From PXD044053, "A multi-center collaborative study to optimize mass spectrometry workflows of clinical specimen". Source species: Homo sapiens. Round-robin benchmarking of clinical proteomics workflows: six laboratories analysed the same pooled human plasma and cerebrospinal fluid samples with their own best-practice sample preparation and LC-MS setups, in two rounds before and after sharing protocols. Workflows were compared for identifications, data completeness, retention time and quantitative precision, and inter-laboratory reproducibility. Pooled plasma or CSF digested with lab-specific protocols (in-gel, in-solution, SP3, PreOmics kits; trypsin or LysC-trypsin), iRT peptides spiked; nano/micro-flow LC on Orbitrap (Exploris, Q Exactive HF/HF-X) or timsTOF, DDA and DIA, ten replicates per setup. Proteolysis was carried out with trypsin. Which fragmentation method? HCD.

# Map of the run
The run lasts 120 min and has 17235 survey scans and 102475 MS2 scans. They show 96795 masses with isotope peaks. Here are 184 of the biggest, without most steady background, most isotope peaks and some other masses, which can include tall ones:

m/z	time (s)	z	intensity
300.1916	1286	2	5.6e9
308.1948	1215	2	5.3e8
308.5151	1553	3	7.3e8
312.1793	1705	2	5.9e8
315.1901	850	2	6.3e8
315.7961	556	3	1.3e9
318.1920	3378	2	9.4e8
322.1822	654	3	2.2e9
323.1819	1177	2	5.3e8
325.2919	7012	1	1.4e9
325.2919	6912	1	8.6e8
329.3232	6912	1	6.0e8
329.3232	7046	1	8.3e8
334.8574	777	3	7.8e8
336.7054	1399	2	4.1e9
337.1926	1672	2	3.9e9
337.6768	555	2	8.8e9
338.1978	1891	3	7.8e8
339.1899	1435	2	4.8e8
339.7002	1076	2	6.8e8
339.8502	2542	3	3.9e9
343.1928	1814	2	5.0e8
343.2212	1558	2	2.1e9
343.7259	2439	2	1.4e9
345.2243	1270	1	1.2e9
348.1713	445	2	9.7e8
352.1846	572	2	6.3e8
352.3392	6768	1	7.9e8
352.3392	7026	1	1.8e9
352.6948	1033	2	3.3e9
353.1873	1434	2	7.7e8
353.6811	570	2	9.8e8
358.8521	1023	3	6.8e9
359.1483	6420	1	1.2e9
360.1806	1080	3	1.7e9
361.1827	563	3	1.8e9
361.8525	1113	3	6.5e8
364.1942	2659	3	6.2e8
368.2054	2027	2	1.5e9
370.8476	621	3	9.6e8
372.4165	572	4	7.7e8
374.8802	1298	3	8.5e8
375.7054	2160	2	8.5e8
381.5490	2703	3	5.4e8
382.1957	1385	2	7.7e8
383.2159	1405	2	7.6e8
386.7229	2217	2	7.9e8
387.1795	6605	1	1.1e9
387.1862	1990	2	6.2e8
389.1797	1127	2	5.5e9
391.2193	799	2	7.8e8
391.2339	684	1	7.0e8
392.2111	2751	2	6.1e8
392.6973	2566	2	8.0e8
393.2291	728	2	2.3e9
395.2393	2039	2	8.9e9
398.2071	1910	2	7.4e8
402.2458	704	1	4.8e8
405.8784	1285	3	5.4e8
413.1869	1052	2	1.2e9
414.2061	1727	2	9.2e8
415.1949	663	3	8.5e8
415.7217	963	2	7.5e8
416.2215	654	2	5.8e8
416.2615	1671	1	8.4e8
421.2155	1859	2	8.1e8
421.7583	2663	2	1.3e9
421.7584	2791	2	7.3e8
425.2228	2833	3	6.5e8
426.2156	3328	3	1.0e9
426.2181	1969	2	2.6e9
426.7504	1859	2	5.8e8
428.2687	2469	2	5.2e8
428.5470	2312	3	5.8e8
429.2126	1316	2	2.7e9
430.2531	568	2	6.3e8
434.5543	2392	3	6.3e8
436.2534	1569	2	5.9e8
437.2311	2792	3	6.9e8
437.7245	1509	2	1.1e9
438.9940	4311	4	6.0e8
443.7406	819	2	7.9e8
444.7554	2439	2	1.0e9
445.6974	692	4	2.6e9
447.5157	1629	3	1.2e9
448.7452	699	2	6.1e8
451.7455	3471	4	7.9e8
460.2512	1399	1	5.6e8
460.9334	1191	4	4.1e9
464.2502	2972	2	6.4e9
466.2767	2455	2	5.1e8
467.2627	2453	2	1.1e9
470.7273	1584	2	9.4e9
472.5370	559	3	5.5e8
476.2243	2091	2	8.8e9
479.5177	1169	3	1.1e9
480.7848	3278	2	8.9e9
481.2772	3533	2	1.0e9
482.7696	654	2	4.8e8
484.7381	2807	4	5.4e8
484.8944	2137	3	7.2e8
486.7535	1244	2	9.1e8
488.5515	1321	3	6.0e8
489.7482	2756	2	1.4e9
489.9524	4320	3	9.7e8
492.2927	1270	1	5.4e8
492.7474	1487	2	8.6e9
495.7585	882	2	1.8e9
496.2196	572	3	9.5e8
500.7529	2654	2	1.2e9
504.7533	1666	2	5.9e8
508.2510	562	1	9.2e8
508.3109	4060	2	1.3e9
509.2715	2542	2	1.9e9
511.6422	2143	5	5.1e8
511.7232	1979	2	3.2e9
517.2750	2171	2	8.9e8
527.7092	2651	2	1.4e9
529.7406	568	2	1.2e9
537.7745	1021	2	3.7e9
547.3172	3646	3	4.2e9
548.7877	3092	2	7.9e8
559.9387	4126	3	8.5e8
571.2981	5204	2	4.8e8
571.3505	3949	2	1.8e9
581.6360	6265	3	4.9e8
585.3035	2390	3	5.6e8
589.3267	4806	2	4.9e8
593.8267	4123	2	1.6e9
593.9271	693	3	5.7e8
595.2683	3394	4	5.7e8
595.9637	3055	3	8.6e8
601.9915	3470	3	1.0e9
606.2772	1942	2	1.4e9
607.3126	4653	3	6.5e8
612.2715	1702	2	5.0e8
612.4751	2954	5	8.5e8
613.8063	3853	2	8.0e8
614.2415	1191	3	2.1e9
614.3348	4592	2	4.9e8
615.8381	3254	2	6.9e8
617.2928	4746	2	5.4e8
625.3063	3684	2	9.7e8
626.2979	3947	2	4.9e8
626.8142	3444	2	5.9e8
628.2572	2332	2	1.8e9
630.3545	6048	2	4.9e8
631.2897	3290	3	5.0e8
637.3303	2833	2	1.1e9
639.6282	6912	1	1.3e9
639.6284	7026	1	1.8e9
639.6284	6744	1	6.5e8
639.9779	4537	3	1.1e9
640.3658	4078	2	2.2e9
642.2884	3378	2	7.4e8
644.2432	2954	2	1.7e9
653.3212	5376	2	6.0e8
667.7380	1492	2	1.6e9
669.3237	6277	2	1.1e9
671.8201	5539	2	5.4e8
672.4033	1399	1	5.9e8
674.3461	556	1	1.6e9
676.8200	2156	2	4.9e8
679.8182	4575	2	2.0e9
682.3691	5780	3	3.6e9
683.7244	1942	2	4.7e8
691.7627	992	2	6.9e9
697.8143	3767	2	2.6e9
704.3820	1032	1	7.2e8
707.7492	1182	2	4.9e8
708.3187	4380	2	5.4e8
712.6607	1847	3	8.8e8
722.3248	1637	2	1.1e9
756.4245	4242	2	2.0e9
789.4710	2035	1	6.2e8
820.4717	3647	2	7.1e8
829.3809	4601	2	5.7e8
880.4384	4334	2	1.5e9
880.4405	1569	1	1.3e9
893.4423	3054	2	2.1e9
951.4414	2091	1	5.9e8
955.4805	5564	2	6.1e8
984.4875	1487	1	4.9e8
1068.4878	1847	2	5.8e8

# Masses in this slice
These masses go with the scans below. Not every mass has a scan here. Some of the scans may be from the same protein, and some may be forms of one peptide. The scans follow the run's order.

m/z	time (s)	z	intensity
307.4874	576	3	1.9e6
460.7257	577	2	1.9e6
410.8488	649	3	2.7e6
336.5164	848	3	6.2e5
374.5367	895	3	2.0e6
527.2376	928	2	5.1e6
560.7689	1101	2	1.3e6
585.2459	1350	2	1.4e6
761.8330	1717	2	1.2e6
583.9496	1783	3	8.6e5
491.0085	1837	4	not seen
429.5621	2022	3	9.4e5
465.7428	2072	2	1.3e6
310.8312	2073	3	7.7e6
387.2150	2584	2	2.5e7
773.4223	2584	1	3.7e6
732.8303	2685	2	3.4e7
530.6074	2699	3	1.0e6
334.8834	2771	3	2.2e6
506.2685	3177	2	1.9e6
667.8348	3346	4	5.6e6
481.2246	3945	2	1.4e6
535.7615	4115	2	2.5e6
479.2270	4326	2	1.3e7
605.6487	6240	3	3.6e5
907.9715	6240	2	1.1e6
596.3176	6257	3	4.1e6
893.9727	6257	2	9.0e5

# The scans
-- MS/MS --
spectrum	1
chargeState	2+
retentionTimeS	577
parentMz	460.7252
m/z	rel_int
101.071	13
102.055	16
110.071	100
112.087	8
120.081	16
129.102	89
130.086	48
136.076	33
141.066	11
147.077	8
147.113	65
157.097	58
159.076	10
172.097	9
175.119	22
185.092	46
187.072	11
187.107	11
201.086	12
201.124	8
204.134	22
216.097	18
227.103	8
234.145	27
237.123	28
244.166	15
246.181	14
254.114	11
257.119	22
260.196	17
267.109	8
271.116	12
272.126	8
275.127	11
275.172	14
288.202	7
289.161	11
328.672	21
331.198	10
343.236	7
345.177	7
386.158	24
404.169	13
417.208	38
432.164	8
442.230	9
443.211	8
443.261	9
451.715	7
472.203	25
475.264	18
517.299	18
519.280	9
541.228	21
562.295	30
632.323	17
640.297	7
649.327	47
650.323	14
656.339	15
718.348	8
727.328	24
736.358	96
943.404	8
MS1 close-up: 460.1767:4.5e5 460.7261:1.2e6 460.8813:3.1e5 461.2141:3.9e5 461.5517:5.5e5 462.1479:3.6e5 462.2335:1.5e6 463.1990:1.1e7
Leading candidate: SPSSSSVGGR
Certainty: 99%
Competing matches: none
Protein: Neuroendocrine convertase 1 (PCSK1, P29120)
Peak annotations: y8 736.36, a2 157.10, y7 649.33, b2 185.09, y9^2 417.21, y6 562.30, y1 175.12, y5 475.26, y3 289.16, b3-H2O 254.11, imm. R-NH3 112.09, y8-H2O 718.35, b3 272.13, precursor-H2O^2 451.72

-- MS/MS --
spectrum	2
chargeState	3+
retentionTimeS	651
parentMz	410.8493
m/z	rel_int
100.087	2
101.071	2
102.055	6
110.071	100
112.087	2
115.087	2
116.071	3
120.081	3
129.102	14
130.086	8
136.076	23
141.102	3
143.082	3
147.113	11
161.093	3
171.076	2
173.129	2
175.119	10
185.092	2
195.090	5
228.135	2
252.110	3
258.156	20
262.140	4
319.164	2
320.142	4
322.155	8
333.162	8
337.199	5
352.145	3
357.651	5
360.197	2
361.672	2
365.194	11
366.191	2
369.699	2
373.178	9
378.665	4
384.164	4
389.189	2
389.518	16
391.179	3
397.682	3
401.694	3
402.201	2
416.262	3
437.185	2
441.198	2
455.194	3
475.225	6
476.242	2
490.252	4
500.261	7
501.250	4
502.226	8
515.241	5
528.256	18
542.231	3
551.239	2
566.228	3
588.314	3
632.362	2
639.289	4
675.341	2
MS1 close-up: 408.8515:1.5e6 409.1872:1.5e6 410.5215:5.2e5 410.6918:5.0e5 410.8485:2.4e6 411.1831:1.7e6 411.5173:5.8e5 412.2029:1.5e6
Leading candidate: HGGLYHEN[Deamidated]M[Oxidation]R
Certainty: 99%
Competing matches: none
Protein: Complement factor H (CFH, P08603)
Peak annotations: imm. H 110.07, imm. Y 136.08, y2-CH4SO 258.16, b5 528.26, precursor-CH4SO^3 389.52, b4 365.19, y1 175.12, y4-CH4SO 502.23, y2 322.16, b6^2 333.16, a5 500.26, imm. E 102.06, b2 195.09, a4 337.20, y5-CH4SO 639.29, b3 252.11, b8^2 455.19, y5^2 352.15, y4 566.23, b7^2 397.68, imm. R-NH3 112.09, int GGL 228.14, y3 437.19

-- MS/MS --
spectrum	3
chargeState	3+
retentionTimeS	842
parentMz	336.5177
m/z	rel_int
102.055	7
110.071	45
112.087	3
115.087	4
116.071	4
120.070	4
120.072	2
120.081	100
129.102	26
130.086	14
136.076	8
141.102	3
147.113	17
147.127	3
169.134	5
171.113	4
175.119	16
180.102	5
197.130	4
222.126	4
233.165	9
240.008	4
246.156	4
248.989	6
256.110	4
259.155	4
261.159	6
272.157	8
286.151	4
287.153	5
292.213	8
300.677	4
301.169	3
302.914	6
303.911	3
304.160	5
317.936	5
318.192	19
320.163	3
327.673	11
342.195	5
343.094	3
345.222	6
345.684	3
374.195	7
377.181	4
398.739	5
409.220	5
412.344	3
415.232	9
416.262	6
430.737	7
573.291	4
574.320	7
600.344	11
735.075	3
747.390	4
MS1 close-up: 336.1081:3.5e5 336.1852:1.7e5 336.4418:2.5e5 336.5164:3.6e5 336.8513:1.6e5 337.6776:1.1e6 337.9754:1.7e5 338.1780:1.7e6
Leading candidate: FLM[Oxidation]K[Carbamidomethyl]GPNK
Certainty: 70%
Competing matches: none
Protein: Complement factor H (CFH, P08603), if the peptide is right
Peak annotations: imm. F 120.08, y1-H2O 129.10, y1 147.11, y1-NH3 130.09, y5 600.34, y4 415.23, a2 233.17, b6^2 374.20, y7^2 430.74, b2 261.16, y7-CH4SO^2 398.74, y5^2 300.68, b6 747.39

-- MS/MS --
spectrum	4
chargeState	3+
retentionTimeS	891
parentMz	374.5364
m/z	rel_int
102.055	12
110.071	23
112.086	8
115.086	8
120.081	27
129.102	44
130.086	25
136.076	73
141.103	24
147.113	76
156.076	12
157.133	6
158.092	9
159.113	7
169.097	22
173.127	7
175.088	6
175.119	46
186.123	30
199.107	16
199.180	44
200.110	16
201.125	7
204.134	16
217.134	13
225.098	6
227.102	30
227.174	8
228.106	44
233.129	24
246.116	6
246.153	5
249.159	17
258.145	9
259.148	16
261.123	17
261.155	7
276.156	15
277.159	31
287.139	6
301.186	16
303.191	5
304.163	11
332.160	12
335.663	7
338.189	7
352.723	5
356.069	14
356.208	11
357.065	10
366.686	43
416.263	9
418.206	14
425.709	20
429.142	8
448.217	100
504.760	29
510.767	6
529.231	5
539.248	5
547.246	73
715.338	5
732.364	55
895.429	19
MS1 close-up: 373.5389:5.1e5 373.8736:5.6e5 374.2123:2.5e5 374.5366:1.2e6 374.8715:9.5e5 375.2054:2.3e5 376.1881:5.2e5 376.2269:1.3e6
Leading candidate: IIYK[Carbamidomethyl]ENER
Certainty: 75%
Competing matches: none
Protein: Complement factor H (CFH, P08603), if the peptide is right
Peak annotations: y6^2 448.22, y4 547.25, imm. Y 136.08, y5 732.36, y1 175.12, a2 199.18, y5^2 366.69, y7^2 504.76, y6 895.43, y3 418.21, imm. E 102.06, y2 304.16, y1-NH3 158.09, imm. R-NH3 112.09, b2 227.17, y5-NH3 715.34

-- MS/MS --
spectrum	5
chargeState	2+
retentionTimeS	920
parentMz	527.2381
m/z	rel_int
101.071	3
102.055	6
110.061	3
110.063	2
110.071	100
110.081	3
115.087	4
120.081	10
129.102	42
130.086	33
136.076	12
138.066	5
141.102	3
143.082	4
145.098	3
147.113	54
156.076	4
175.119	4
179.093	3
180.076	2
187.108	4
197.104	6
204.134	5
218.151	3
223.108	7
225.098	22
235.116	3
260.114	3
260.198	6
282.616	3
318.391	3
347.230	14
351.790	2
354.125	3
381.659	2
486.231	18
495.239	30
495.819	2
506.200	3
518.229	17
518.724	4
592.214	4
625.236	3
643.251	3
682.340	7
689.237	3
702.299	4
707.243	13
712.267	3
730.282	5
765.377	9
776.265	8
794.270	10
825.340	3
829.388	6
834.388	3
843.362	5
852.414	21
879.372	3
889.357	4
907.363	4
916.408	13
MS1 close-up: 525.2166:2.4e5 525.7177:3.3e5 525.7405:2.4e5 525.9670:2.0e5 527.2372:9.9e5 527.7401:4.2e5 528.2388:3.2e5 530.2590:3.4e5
Leading candidate: HSM[Oxidation]GYDSLK
Certainty: 99%
Competing matches: none
Protein: Neuroserpin (SERPINI1, Q99574)
Peak annotations: imm. H 110.07, y1 147.11, y1-H2O 129.10, y1-NH3 130.09, precursor-CH4SO^2 495.24, b2 225.10, y8-CH4SO 852.41, precursor-H2O^2 518.23, y3 347.23, y8 916.41, b6 707.24, imm. Y 136.08, b7 794.27, y7-CH4SO 765.38, b7-H2O 776.27, y6 682.34, y7 829.39, a2 197.10, y2 260.20, b8-CH4SO 843.36, b7-CH4SO 730.28, precursor-NH3^2 518.72, b5 592.21, b8 907.36, b8-H2O 889.36, b6-H2O 689.24, b6-CH4SO 643.25, a8 879.37, b6^2 354.13

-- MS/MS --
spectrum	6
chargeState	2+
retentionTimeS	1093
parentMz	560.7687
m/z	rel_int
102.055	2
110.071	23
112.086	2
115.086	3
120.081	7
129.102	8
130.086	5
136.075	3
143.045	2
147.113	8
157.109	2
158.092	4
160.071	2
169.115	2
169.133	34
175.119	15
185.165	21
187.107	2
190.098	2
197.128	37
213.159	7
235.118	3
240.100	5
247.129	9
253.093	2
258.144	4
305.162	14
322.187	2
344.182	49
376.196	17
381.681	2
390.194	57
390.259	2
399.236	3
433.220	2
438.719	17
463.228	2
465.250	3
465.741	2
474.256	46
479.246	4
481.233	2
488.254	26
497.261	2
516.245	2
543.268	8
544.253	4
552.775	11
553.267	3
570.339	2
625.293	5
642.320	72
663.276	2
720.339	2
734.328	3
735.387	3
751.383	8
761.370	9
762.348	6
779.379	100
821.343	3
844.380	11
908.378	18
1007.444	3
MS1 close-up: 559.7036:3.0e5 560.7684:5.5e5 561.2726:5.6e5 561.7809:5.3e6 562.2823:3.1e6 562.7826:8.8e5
Leading candidate: IVSSAM[Oxidation]EPDR
Certainty: 90%
Competing matches: none
Protein: Complement factor H (CFH, P08603)
Peak annotations: a2 185.17, y8 908.38, y1 175.12, y8-CH4SO 844.38, b2 213.16, y1-NH3 158.09, y9 1007.44, y7 821.34, b7 734.33, imm. E 102.06, y1-H2O 157.11, imm. R-NH3 112.09, y4 516.25, y5 663.28

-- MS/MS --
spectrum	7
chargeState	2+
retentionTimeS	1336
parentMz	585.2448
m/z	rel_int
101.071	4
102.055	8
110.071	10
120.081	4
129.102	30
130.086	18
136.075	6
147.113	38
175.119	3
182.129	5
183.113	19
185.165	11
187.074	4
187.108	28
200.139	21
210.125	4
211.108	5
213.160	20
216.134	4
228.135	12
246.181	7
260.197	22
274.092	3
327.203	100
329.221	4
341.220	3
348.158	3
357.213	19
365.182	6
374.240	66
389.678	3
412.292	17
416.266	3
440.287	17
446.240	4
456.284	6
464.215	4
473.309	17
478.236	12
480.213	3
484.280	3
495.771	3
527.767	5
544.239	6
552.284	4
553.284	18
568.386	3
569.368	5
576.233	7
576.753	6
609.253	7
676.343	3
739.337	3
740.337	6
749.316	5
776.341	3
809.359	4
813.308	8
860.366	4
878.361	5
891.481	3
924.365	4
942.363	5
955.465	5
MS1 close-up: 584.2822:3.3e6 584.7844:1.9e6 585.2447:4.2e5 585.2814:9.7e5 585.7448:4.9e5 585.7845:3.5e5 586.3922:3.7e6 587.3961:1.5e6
Leading candidate: QVEGM[Oxidation]EDW[Dioxidation]K
Certainty: 90%
Competing matches: none
Protein: Zinc-alpha-2-glycoprotein (AZGP1, P25311)
Peak annotations: y1 147.11, y1-H2O 129.10, a2 200.14, y1-NH3 130.09, b2 228.14, imm. E 102.06, y6 813.31, precursor-H2O^2 576.23, y4 609.25, y2 365.18, y6-CH4SO 749.32, y7-CH4SO 878.36, y7 942.36, b2-NH3 211.11, b2-H2O 210.13, a1 101.07, y3 480.21, y2-NH3 348.16

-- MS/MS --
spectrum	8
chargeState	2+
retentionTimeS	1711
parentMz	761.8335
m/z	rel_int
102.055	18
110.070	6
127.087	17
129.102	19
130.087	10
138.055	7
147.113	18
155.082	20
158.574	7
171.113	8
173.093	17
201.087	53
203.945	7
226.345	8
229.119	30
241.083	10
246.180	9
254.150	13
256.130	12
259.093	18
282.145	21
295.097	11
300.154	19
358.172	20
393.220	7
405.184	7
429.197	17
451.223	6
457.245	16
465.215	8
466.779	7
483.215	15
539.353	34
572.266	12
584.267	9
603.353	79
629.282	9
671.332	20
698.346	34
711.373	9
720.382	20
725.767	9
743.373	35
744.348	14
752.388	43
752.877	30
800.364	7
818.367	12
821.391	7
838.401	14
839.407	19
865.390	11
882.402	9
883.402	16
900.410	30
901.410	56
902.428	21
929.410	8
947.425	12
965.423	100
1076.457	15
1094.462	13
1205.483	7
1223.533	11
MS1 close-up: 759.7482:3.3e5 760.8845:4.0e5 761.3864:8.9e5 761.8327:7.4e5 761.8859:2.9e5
Leading candidate: [Acetyl]-SAVEEM[Oxidation]EAEEAAAK
Certainty: 30%
Competing matches: none
Protein: Dickkopf-related protein 3 (DKK3, Q9UBP4), if the peptide is right
Peak annotations: y9 965.42, b2 201.09, b3-H2O 282.15, y7-H2O 671.33, y1-H2O 129.10, b3 300.15, y1 147.11, a1 102.06, b4 429.20, a2 173.09, y9^2 483.22, y10-H2O 1076.46, y10 1094.46, y1-NH3 130.09

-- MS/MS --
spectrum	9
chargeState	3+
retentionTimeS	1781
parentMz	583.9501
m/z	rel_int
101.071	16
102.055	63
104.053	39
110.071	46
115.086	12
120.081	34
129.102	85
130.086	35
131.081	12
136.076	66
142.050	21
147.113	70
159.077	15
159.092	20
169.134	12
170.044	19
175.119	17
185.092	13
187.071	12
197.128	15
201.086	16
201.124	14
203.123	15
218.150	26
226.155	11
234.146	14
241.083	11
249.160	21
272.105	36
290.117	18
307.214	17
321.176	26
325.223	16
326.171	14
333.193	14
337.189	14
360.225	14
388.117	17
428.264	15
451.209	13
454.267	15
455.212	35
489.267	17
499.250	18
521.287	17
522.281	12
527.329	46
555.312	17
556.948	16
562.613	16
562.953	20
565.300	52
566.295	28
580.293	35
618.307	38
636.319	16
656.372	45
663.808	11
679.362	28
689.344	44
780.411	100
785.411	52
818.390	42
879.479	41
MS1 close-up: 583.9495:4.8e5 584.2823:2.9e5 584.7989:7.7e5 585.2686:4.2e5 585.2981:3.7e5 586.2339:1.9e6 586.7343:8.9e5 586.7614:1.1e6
Leading candidate: LRSAVEEM[Oxidation]EAEEAAAK
Certainty: 99%
Competing matches: none
Protein: Dickkopf-related protein 3 (DKK3, Q9UBP4)
Peak annotations: y1-H2O 129.10, y1 147.11, imm. E 102.06, b7 785.41, b5 527.33, b6 656.37, y7 689.34, y8 818.39, imm. M 104.05, y6 618.31, y1-NH3 130.09, y2 218.15, precursor-CH4SO^3 M+1 562.95, y5 489.27, precursor-CH4SO^3 562.61, b4 428.26, y2-NH3 201.12, y4 360.23

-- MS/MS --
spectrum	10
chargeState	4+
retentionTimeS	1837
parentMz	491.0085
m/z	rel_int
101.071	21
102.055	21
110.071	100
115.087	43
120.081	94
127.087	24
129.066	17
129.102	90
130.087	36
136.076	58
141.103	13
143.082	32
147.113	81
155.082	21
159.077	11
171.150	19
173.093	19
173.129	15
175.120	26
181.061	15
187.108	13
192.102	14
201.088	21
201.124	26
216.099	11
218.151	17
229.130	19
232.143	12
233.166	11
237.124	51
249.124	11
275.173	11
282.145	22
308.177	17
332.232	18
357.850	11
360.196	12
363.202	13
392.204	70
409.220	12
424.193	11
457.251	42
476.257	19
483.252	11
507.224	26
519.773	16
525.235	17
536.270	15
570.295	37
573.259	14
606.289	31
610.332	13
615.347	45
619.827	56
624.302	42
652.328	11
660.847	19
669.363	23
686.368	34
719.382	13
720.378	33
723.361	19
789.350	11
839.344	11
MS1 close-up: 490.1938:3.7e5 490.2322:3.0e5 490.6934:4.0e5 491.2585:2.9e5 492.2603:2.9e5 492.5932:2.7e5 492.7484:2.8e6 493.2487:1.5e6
Leading candidate: QDPPSVVVTSHQAPGEK[Carbamidomethyl]K
Certainty: 75%
Competing matches: none
Protein: Zinc-alpha-2-glycoprotein (AZGP1, P25311), if the peptide is right
Peak annotations: imm. H 110.07, y1-H2O 129.10, y1 147.11, y11^2 619.83, y5 615.35, b6 624.30, y10^2 570.30, y1-NH3 130.09, b6-H2O 606.29, b5-H2O 507.22, y12^2 669.36, int PPS 282.15, a1 101.07, imm. E 102.06, b7 723.36, y12-NH3^2 660.85, y8^2 476.26, y2 332.23, y5^2 308.18, b5 525.24, y9^2 519.77, a2 216.10, int SHQA 424.19

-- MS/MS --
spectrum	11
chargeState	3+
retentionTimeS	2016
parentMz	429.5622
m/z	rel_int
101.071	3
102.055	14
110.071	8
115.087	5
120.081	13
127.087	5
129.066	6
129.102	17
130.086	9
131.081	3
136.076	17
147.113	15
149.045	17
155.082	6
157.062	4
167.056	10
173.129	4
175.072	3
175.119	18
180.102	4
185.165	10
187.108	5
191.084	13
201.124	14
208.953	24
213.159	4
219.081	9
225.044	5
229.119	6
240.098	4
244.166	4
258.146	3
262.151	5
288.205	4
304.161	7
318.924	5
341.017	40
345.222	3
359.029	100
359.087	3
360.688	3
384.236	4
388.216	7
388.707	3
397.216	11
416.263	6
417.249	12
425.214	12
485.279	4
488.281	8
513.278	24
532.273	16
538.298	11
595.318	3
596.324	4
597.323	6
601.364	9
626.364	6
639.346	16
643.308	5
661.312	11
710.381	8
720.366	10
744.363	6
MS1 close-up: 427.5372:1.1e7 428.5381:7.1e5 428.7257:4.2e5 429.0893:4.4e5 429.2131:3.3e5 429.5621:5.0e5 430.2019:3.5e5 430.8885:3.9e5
Leading candidate: VRQELEDLER
Certainty: 99%
Competing matches: none
Protein: Dickkopf-related protein 3 (DKK3, Q9UBP4)
Peak annotations: b4 513.28, y1 175.12, y4 532.27, imm. E 102.06, b2-NH3^2 120.08, y3 417.25, y5 661.31, y2 304.16, b5 626.36, y5-H2O 643.31, a4 485.28, b3 384.24, imm. Q 101.07

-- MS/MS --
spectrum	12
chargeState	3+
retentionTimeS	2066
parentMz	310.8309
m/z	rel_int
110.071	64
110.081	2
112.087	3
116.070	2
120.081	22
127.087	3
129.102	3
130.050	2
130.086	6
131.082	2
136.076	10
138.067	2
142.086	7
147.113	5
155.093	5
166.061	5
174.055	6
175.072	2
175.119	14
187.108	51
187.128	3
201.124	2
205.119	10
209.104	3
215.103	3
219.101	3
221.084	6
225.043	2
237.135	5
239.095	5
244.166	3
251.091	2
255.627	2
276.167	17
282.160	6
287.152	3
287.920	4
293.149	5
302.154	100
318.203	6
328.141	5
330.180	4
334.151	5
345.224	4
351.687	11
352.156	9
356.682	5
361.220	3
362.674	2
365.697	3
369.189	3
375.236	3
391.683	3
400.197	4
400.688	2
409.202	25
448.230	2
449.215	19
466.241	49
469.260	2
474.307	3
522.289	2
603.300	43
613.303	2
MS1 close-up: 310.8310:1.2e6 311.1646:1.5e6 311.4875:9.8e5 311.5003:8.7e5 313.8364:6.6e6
Leading candidate: IDVHW[Trp->Kynurenin]TR
Certainty: 90%
Competing matches: none
Protein: Zinc-alpha-2-glycoprotein (AZGP1, P25311)
Peak annotations: y4^2 302.15, imm. H 110.07, int DV-CO 187.11, y3 466.24, y4 603.30, y6^2 409.20, y3-NH3 449.22, y2 276.17, y1 175.12, y5^2 351.69, int HW[Trp->Kynurenin] 328.14, y4-H2O^2 293.15, int VH 237.14, y6-H2O^2 400.20, int DV 215.10, imm. R-NH3 112.09, y6-NH3^2 400.69, y3-H2O 448.23, a2 201.12

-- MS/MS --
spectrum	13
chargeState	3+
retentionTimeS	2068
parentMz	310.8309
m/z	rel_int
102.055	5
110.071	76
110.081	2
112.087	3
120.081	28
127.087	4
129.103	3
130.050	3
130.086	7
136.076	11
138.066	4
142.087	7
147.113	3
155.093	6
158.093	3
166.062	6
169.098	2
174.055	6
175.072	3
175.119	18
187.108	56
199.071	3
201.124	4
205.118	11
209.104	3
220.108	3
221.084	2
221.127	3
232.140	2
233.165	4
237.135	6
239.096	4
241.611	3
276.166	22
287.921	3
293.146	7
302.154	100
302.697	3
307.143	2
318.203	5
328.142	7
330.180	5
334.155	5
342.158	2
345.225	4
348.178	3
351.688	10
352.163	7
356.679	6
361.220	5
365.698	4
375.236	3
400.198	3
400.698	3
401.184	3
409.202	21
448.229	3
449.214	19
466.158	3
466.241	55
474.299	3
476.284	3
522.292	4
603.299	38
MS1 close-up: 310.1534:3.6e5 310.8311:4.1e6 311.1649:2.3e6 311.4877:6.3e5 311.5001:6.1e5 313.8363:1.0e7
Same precursor as scan 12 and at about the same time. Recurring here: scan 12's y1, y2, y3, y4, y4^2, y5^2 and y6^2.
Leading candidate: IDVHW[Trp->Kynurenin]TR
Certainty: 90%
Competing matches: none
Protein: Zinc-alpha-2-glycoprotein (AZGP1, P25311)
Peak annotations: y4^2 302.15, imm. H 110.07, y3 466.24, y4 603.30, y2 276.17, y6^2 409.20, y3-NH3 449.21, y1 175.12, y5^2 351.69, int HW[Trp->Kynurenin] 328.14, y4-H2O^2 293.15, int DVH 352.16, int VH 237.14, a2 201.12, imm. R-NH3 112.09, y3-H2O 448.23, y1-NH3 158.09, y6-H2O^2 400.20

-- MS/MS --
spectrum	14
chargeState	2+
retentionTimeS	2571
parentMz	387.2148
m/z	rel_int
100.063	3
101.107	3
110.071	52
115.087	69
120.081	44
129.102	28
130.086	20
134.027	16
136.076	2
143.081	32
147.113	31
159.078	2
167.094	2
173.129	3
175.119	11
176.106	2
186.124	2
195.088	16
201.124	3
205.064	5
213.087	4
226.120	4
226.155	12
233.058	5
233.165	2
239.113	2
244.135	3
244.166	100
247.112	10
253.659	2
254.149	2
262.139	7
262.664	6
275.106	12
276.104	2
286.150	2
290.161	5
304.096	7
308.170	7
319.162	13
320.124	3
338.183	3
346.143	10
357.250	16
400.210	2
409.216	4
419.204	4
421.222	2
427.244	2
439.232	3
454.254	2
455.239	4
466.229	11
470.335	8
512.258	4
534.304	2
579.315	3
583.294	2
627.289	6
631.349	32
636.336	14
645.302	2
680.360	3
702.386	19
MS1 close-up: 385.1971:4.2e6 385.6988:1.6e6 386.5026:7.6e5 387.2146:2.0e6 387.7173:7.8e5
Leading candidate: [Acetyl]-MTAALPK
Certainty: 85%
Competing matches: none
Protein: Neuroendocrine convertase 1 (PCSK1, P29120)
Peak annotations: y2 244.17, y1 147.11, y1-H2O 129.10, y1-NH3 130.09, y3 357.25, y2-H2O 226.16, b2 275.11, b3 346.14, a2 247.11, b5-H2O 512.26, imm. K 101.11

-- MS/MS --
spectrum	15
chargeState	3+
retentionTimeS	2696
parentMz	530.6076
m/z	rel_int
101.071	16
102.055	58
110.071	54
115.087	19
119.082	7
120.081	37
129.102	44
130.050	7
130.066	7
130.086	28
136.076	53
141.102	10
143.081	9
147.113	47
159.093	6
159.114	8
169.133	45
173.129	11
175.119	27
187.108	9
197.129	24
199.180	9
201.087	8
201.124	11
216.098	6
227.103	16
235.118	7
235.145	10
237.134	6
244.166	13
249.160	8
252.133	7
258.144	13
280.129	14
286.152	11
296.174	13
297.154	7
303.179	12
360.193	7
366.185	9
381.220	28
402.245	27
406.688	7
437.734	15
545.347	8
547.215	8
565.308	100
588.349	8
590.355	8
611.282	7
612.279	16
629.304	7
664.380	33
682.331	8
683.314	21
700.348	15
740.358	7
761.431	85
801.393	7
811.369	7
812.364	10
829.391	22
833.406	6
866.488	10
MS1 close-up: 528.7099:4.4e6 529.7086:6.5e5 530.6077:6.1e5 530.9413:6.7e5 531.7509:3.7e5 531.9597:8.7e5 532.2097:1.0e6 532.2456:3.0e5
Leading candidate: QK[Carbamidomethyl]WEAEPVYVQR
Certainty: 65%
Competing matches: [Carbamidomethyl]-QKWEAEPVYVQR (5%)
Protein: Zinc-alpha-2-glycoprotein (AZGP1, P25311), if the peptide is right
Peak annotations under the best match: y4 565.31, y6 761.43, imm. E 102.06, imm. Y 136.08, int PV-CO 169.13, y5 664.38, y6^2 381.22, y3 402.25, y1 175.12, int PV 197.13, b6 829.39, b5-NH3 683.31, a1 101.07, b4-NH3 612.28, int EP 227.10, b5 700.35, b2-H2O 296.17, y2 303.18, y2-NH3 286.15, b6-NH3 812.36, b5-H2O 682.33, int EA 201.09, int PVY 360.19, b4 629.30, b6-NH3^2 406.69, a6 801.39, b2-NH3 297.15, b6-H2O 811.37, imm. W 159.09

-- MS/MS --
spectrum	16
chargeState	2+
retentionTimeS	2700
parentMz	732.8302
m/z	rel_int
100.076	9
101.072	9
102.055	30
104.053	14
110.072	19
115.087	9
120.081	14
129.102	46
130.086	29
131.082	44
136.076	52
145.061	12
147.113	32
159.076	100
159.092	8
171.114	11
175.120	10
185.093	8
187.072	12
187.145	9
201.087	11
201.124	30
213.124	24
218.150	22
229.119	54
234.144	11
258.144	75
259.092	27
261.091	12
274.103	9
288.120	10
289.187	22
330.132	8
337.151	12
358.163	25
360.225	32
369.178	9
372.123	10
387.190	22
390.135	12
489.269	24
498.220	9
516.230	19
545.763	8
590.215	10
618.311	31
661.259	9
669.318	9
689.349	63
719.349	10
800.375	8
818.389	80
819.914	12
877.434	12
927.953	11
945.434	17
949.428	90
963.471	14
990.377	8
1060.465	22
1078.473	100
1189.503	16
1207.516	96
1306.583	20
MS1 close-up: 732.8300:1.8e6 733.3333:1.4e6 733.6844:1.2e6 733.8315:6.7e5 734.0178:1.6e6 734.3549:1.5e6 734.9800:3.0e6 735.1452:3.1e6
Compared with scan 9, this peptide measures about 285.18 Da lighter. Shared peaks include that scan's y1, y2, y4, y5, y6, y7 and y8.
Leading candidate: SAVEEMEAEEAAAK
Certainty: 99%
Competing matches: none
Protein: Dickkopf-related protein 3 (DKK3, Q9UBP4)
Peak annotations: b2 159.08, y10 1078.47, y11 1207.52, y9 949.43, y8 818.39, b3 258.14, y7 689.35, int VE 229.12, y1-H2O 129.10, a2 131.08, y4 360.23, y1 147.11, y6 618.31, imm. E 102.06, y2-NH3 201.12, y1-NH3 130.09, int EE 259.09, int VEE 358.16, y5 489.27, b4 387.19, y3 289.19, y10-H2O 1060.47, y2 218.15, y12 1306.58, b5 516.23, y11-H2O 1189.50, imm. M 104.05, int EEM 390.14, int EM 261.09, int AV 171.11, int EA 201.09, int EEM-H2O 372.12, b4-H2O 369.18, b5-H2O 498.22, y8-H2O 800.38, int EAE 330.13

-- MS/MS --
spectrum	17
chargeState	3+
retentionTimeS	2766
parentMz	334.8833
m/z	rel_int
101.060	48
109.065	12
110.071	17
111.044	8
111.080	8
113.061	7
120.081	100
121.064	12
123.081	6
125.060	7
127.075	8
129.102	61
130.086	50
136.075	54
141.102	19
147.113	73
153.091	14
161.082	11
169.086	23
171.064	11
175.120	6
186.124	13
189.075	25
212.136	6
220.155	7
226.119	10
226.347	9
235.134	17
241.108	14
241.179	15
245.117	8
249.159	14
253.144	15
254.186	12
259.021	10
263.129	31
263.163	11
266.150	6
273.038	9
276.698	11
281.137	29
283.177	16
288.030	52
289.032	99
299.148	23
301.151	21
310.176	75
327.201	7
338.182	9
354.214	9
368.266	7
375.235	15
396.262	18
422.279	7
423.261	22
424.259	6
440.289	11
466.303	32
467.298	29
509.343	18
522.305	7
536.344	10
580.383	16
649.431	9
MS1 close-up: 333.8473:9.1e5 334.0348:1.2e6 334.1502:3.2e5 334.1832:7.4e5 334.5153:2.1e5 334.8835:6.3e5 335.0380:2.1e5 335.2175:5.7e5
Leading candidate: APK[Carbamidomethyl]LLIYK
Certainty: 60%
Competing matches: none
Protein: Immunoglobulin kappa variable 1-5 (IGKV1-5, P01602), if the peptide is right
Peak annotations: y2 310.18, y1 147.11, y1-H2O 129.10, imm. Y 136.08, y1-NH3 130.09, y7^2 466.30, b4 467.30, y3 423.26, a2 141.10, int PK[Carbamidomethyl]L 396.26, int PK[Carbamidomethyl]LL 509.34, b5 580.38, y4 536.34, y5 649.43, b3 354.21, y3^2 212.14

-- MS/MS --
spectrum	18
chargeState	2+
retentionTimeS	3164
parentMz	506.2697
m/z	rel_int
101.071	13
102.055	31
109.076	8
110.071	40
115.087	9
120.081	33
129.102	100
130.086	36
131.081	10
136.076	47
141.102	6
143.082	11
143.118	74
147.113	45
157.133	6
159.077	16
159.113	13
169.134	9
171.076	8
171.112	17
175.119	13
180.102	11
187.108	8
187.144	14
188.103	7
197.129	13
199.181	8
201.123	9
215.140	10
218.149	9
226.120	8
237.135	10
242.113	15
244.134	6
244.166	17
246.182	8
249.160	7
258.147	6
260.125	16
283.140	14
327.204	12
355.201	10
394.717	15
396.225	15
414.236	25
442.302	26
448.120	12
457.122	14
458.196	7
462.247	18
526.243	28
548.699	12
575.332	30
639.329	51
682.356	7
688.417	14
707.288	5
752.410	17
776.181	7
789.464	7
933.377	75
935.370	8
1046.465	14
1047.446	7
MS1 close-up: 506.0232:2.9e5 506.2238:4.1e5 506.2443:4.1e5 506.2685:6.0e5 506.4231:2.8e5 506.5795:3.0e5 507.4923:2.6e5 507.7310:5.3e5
Leading candidate: TGTILFM[Oxidation]GR
Certainty: 85%
Competing matches: none
Protein: Neuroserpin (SERPINI1, Q99574)
Peak annotations: y5 639.33, imm. F 120.08, y5-CH4SO 575.33, y4 526.24, y4-CH4SO 462.25, y6 752.41, b3 260.13, b2 159.08, b3-H2O 242.11, y6-CH4SO 688.42, y1 175.12, b4-H2O 355.20, a2 131.08, y7-CH4SO 789.46

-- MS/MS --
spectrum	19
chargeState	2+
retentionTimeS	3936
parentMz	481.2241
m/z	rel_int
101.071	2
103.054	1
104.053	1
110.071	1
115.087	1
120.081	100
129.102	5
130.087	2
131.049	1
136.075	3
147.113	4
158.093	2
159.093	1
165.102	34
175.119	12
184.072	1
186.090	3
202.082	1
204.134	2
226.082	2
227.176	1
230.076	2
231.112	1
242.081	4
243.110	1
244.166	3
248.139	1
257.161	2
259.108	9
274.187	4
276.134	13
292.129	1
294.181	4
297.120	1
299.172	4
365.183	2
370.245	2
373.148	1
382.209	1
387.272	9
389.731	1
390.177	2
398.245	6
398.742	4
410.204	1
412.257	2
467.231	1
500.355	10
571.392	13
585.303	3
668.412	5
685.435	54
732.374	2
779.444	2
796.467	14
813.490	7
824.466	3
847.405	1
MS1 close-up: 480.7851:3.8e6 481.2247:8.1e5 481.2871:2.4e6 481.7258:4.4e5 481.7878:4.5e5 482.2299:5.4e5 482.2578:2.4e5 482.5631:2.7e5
Leading candidate: NDFTW[Trp->Kynurenin]FK
Certainty: 75%
Competing matches: none
Protein: Complement factor H (CFH, P08603), if the peptide is right
Peak annotations: imm. F 120.08, y1-H2O 129.10, y1 147.11, y2 294.18, y4 585.30, b2 230.08, y1-NH3 130.09, y5 732.37, imm. W 159.09, y6 847.41, a2 202.08, y3-NH3 467.23

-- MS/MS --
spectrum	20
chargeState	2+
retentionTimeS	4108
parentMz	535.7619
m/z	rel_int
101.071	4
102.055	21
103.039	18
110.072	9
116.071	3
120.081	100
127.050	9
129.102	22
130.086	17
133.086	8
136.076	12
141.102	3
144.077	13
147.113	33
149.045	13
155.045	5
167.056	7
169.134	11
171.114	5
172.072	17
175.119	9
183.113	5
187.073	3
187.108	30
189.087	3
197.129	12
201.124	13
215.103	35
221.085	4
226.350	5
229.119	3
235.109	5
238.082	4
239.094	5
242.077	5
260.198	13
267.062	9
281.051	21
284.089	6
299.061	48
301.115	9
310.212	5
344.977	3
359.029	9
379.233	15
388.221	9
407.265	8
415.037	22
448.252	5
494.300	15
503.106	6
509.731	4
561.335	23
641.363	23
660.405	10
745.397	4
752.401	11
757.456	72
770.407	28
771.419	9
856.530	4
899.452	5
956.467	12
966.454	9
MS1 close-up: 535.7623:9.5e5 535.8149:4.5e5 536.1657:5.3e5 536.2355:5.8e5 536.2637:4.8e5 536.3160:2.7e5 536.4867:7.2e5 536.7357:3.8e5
Leading candidate: NGEEFSFLK
Certainty: 99%
Competing matches: none
Protein: Neuroserpin (SERPINI1, Q99574)
Peak annotations: imm. F 120.08, y1 147.11, y6 770.41, y5 641.36, y1-H2O 129.10, imm. E 102.06, y1-NH3 130.09, b2 172.07, y4 494.30, a2 144.08, y2 260.20, y8 956.47, y6-H2O 752.40, b3 301.12, y3 407.27, b3-NH3 284.09, y7 899.45, b2-NH3 155.05

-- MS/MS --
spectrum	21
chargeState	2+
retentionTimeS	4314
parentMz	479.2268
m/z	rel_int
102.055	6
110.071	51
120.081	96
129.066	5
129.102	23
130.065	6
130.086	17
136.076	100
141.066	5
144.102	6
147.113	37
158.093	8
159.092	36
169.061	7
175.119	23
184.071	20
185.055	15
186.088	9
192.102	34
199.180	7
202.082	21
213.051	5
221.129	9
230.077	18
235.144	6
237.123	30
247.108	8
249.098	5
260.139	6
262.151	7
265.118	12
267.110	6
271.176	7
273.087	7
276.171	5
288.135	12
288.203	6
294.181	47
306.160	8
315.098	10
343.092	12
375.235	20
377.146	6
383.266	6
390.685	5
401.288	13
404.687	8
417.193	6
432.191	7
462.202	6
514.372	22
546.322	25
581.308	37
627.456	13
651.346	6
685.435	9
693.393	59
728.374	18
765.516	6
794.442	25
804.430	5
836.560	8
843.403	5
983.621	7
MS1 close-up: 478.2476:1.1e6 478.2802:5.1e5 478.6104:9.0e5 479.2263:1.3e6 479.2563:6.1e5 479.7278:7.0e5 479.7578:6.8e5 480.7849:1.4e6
Leading candidate: NDFTWFK
Certainty: 99%
Competing matches: none
Protein: Complement factor H (CFH, P08603)
Peak annotations: imm. F 120.08, y2 294.18, y1 147.11, y4 581.31, imm. W 159.09, y1-H2O 129.10, a2 202.08, b2 230.08, y5 728.37, y1-NH3 130.09, b3 377.15, y2-H2O 276.17, b2-NH3 213.05, y6 843.40

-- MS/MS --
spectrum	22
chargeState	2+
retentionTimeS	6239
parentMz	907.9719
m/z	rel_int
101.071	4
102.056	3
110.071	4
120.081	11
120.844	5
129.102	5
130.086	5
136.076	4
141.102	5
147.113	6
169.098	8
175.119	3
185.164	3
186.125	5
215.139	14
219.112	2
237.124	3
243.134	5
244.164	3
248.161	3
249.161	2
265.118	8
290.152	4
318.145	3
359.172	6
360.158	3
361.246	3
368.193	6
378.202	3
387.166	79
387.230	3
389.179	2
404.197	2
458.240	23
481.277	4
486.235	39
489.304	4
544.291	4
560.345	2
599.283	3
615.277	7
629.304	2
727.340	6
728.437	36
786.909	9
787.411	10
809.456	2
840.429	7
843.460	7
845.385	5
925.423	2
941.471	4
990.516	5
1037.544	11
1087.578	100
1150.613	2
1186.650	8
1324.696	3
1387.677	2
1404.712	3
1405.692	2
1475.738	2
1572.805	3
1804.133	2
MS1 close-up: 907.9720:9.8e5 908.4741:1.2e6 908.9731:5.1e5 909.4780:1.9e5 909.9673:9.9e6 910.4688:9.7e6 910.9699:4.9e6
Leading candidate: EIPAW[Dioxidation]VPFDPAAQITK
Certainty: 90%
Competing matches: none
Protein: Zinc-alpha-2-glycoprotein (AZGP1, P25311)
Peak annotations: y10 1087.58, int PAW[Dioxidation] 387.17, int PAW[Dioxidation]V 486.24, y7 728.44, a2 215.14, imm. F 120.08, y14^2 M+1 787.41, y14^2 786.91, y11 1186.65, int PA 169.10, y8 843.46, y1 147.11, int PAAQ 368.19, y1-H2O 129.10, b2 243.13, y9 990.52, int PA-CO 141.10, y1-NH3 130.09, int W[Dioxidation]V-CO 290.15, y10^2 544.29, y4 489.30, imm. Q 101.07, int PAAQI 481.28, y3 361.25, int PFD 360.16, y12 1404.71, y2 248.16, int PFDPAA 599.28, a1 102.06, y14 1572.81, int W[Dioxidation]V 318.15, y5 560.35, y12-NH3 1387.68

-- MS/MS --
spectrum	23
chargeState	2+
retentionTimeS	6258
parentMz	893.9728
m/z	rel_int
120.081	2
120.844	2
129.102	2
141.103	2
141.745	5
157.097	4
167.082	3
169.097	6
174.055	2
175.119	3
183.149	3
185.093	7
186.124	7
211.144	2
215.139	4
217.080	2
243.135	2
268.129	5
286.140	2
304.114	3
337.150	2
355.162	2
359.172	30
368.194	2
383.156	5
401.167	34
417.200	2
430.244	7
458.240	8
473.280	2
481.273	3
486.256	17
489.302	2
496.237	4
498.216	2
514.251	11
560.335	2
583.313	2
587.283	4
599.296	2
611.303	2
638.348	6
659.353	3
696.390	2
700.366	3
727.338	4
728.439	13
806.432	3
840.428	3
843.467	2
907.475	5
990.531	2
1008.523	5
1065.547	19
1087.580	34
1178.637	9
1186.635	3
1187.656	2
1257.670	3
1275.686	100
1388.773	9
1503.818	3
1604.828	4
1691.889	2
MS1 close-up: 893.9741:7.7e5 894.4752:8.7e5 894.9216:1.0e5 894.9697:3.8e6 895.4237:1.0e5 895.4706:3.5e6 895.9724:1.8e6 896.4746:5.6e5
Compared with scan 22, the neutral mass is about 28.00 Da lighter. Recurring here: scan 22's b2, y4, y5, y7, y8, y9, y10 and y11.
Leading candidate: EIPAW[Trp->Kynurenin]VPFDPAAQITK
Certainty: 85%
Competing matches: none
Protein: Zinc-alpha-2-glycoprotein (AZGP1, P25311)
Peak annotations: y10 1087.58, y7 728.44, a2 215.14, y11 1186.64, b6 700.37, imm. F 120.08, y8 843.47, y1-H2O 129.10, y9 990.53, b2 243.14, y4 489.30, y5 560.34

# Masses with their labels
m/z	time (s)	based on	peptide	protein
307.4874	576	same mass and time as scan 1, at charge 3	SPSSSSVGGR	PCSK1
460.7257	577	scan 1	SPSSSSVGGR	PCSK1
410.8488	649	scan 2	HGGLYHEN[Deamidated]M[Oxidation]R	CFH
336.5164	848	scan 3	FLM[Oxidation]K[Carbamidomethyl]GPNK (uncertain)	CFH, if the peptide is right
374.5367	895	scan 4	IIYK[Carbamidomethyl]ENER (uncertain)	CFH, if the peptide is right
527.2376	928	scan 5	HSM[Oxidation]GYDSLK	SERPINI1
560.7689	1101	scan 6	IVSSAM[Oxidation]EPDR	CFH
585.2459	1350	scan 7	QVEGM[Oxidation]EDW[Dioxidation]K	AZGP1
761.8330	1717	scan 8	[Acetyl]-SAVEEM[Oxidation]EAEEAAAK (only a guess)	DKK3, if the peptide is right
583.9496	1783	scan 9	LRSAVEEM[Oxidation]EAEEAAAK	DKK3
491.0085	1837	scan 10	QDPPSVVVTSHQAPGEK[Carbamidomethyl]K (uncertain)	AZGP1, if the peptide is right
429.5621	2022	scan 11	VRQELEDLER	DKK3
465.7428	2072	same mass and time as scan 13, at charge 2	IDVHW[Trp->Kynurenin]TR	AZGP1
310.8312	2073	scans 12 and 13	IDVHW[Trp->Kynurenin]TR	AZGP1
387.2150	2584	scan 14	[Acetyl]-MTAALPK	PCSK1
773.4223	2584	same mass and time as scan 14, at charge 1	[Acetyl]-MTAALPK	PCSK1
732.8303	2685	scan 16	SAVEEMEAEEAAAK	DKK3
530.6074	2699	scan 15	QK[Carbamidomethyl]WEAEPVYVQR (uncertain)	AZGP1, if the peptide is right
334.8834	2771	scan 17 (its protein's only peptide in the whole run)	APK[Carbamidomethyl]LLIYK (uncertain)	IGKV1-5, if the peptide is right (rests on one peptide)
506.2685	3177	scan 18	TGTILFM[Oxidation]GR	SERPINI1
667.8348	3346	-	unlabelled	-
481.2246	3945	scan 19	NDFTW[Trp->Kynurenin]FK (uncertain)	CFH, if the peptide is right
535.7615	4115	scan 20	NGEEFSFLK	SERPINI1
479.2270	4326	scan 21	NDFTWFK	CFH
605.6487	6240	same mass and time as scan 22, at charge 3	EIPAW[Dioxidation]VPFDPAAQITK	AZGP1
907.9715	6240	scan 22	EIPAW[Dioxidation]VPFDPAAQITK	AZGP1
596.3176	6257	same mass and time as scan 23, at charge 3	EIPAW[Trp->Kynurenin]VPFDPAAQITK	AZGP1
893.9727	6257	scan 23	EIPAW[Trp->Kynurenin]VPFDPAAQITK	AZGP1

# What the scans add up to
- Scans 1 and 14: 2 peptides of Neuroendocrine convertase 1 (PCSK1, P29120). These scans cover residues 137-143 and 645-654 of its 753 residues.
- Scans 2, 6 and 21: 3 peptides of Complement factor H (CFH, P08603). These scans cover residues 157-166, 332-341 and 521-527 of its 1231 residues. Scans 3, 4 and 19 may belong here too.
- Scans 5, 18 and 20: 3 peptides of Neuroserpin (SERPINI1, Q99574). These scans cover residues 74-91 and 385-393 of its 410 residues.
- Scans 7, 12, 13, 22 and 23: 3 peptides of Zinc-alpha-2-glycoprotein (AZGP1, P25311). These scans cover residues 76-84, 150-165 and 235-241 of its 298 residues. Scans 10 and 15 may belong here too.
- Scans 9, 11 and 16: 3 peptides of Dickkopf-related protein 3 (DKK3, Q9UBP4). These scans cover residues 65-80 and 317-326 of its 350 residues. Scan 8 may belong here too.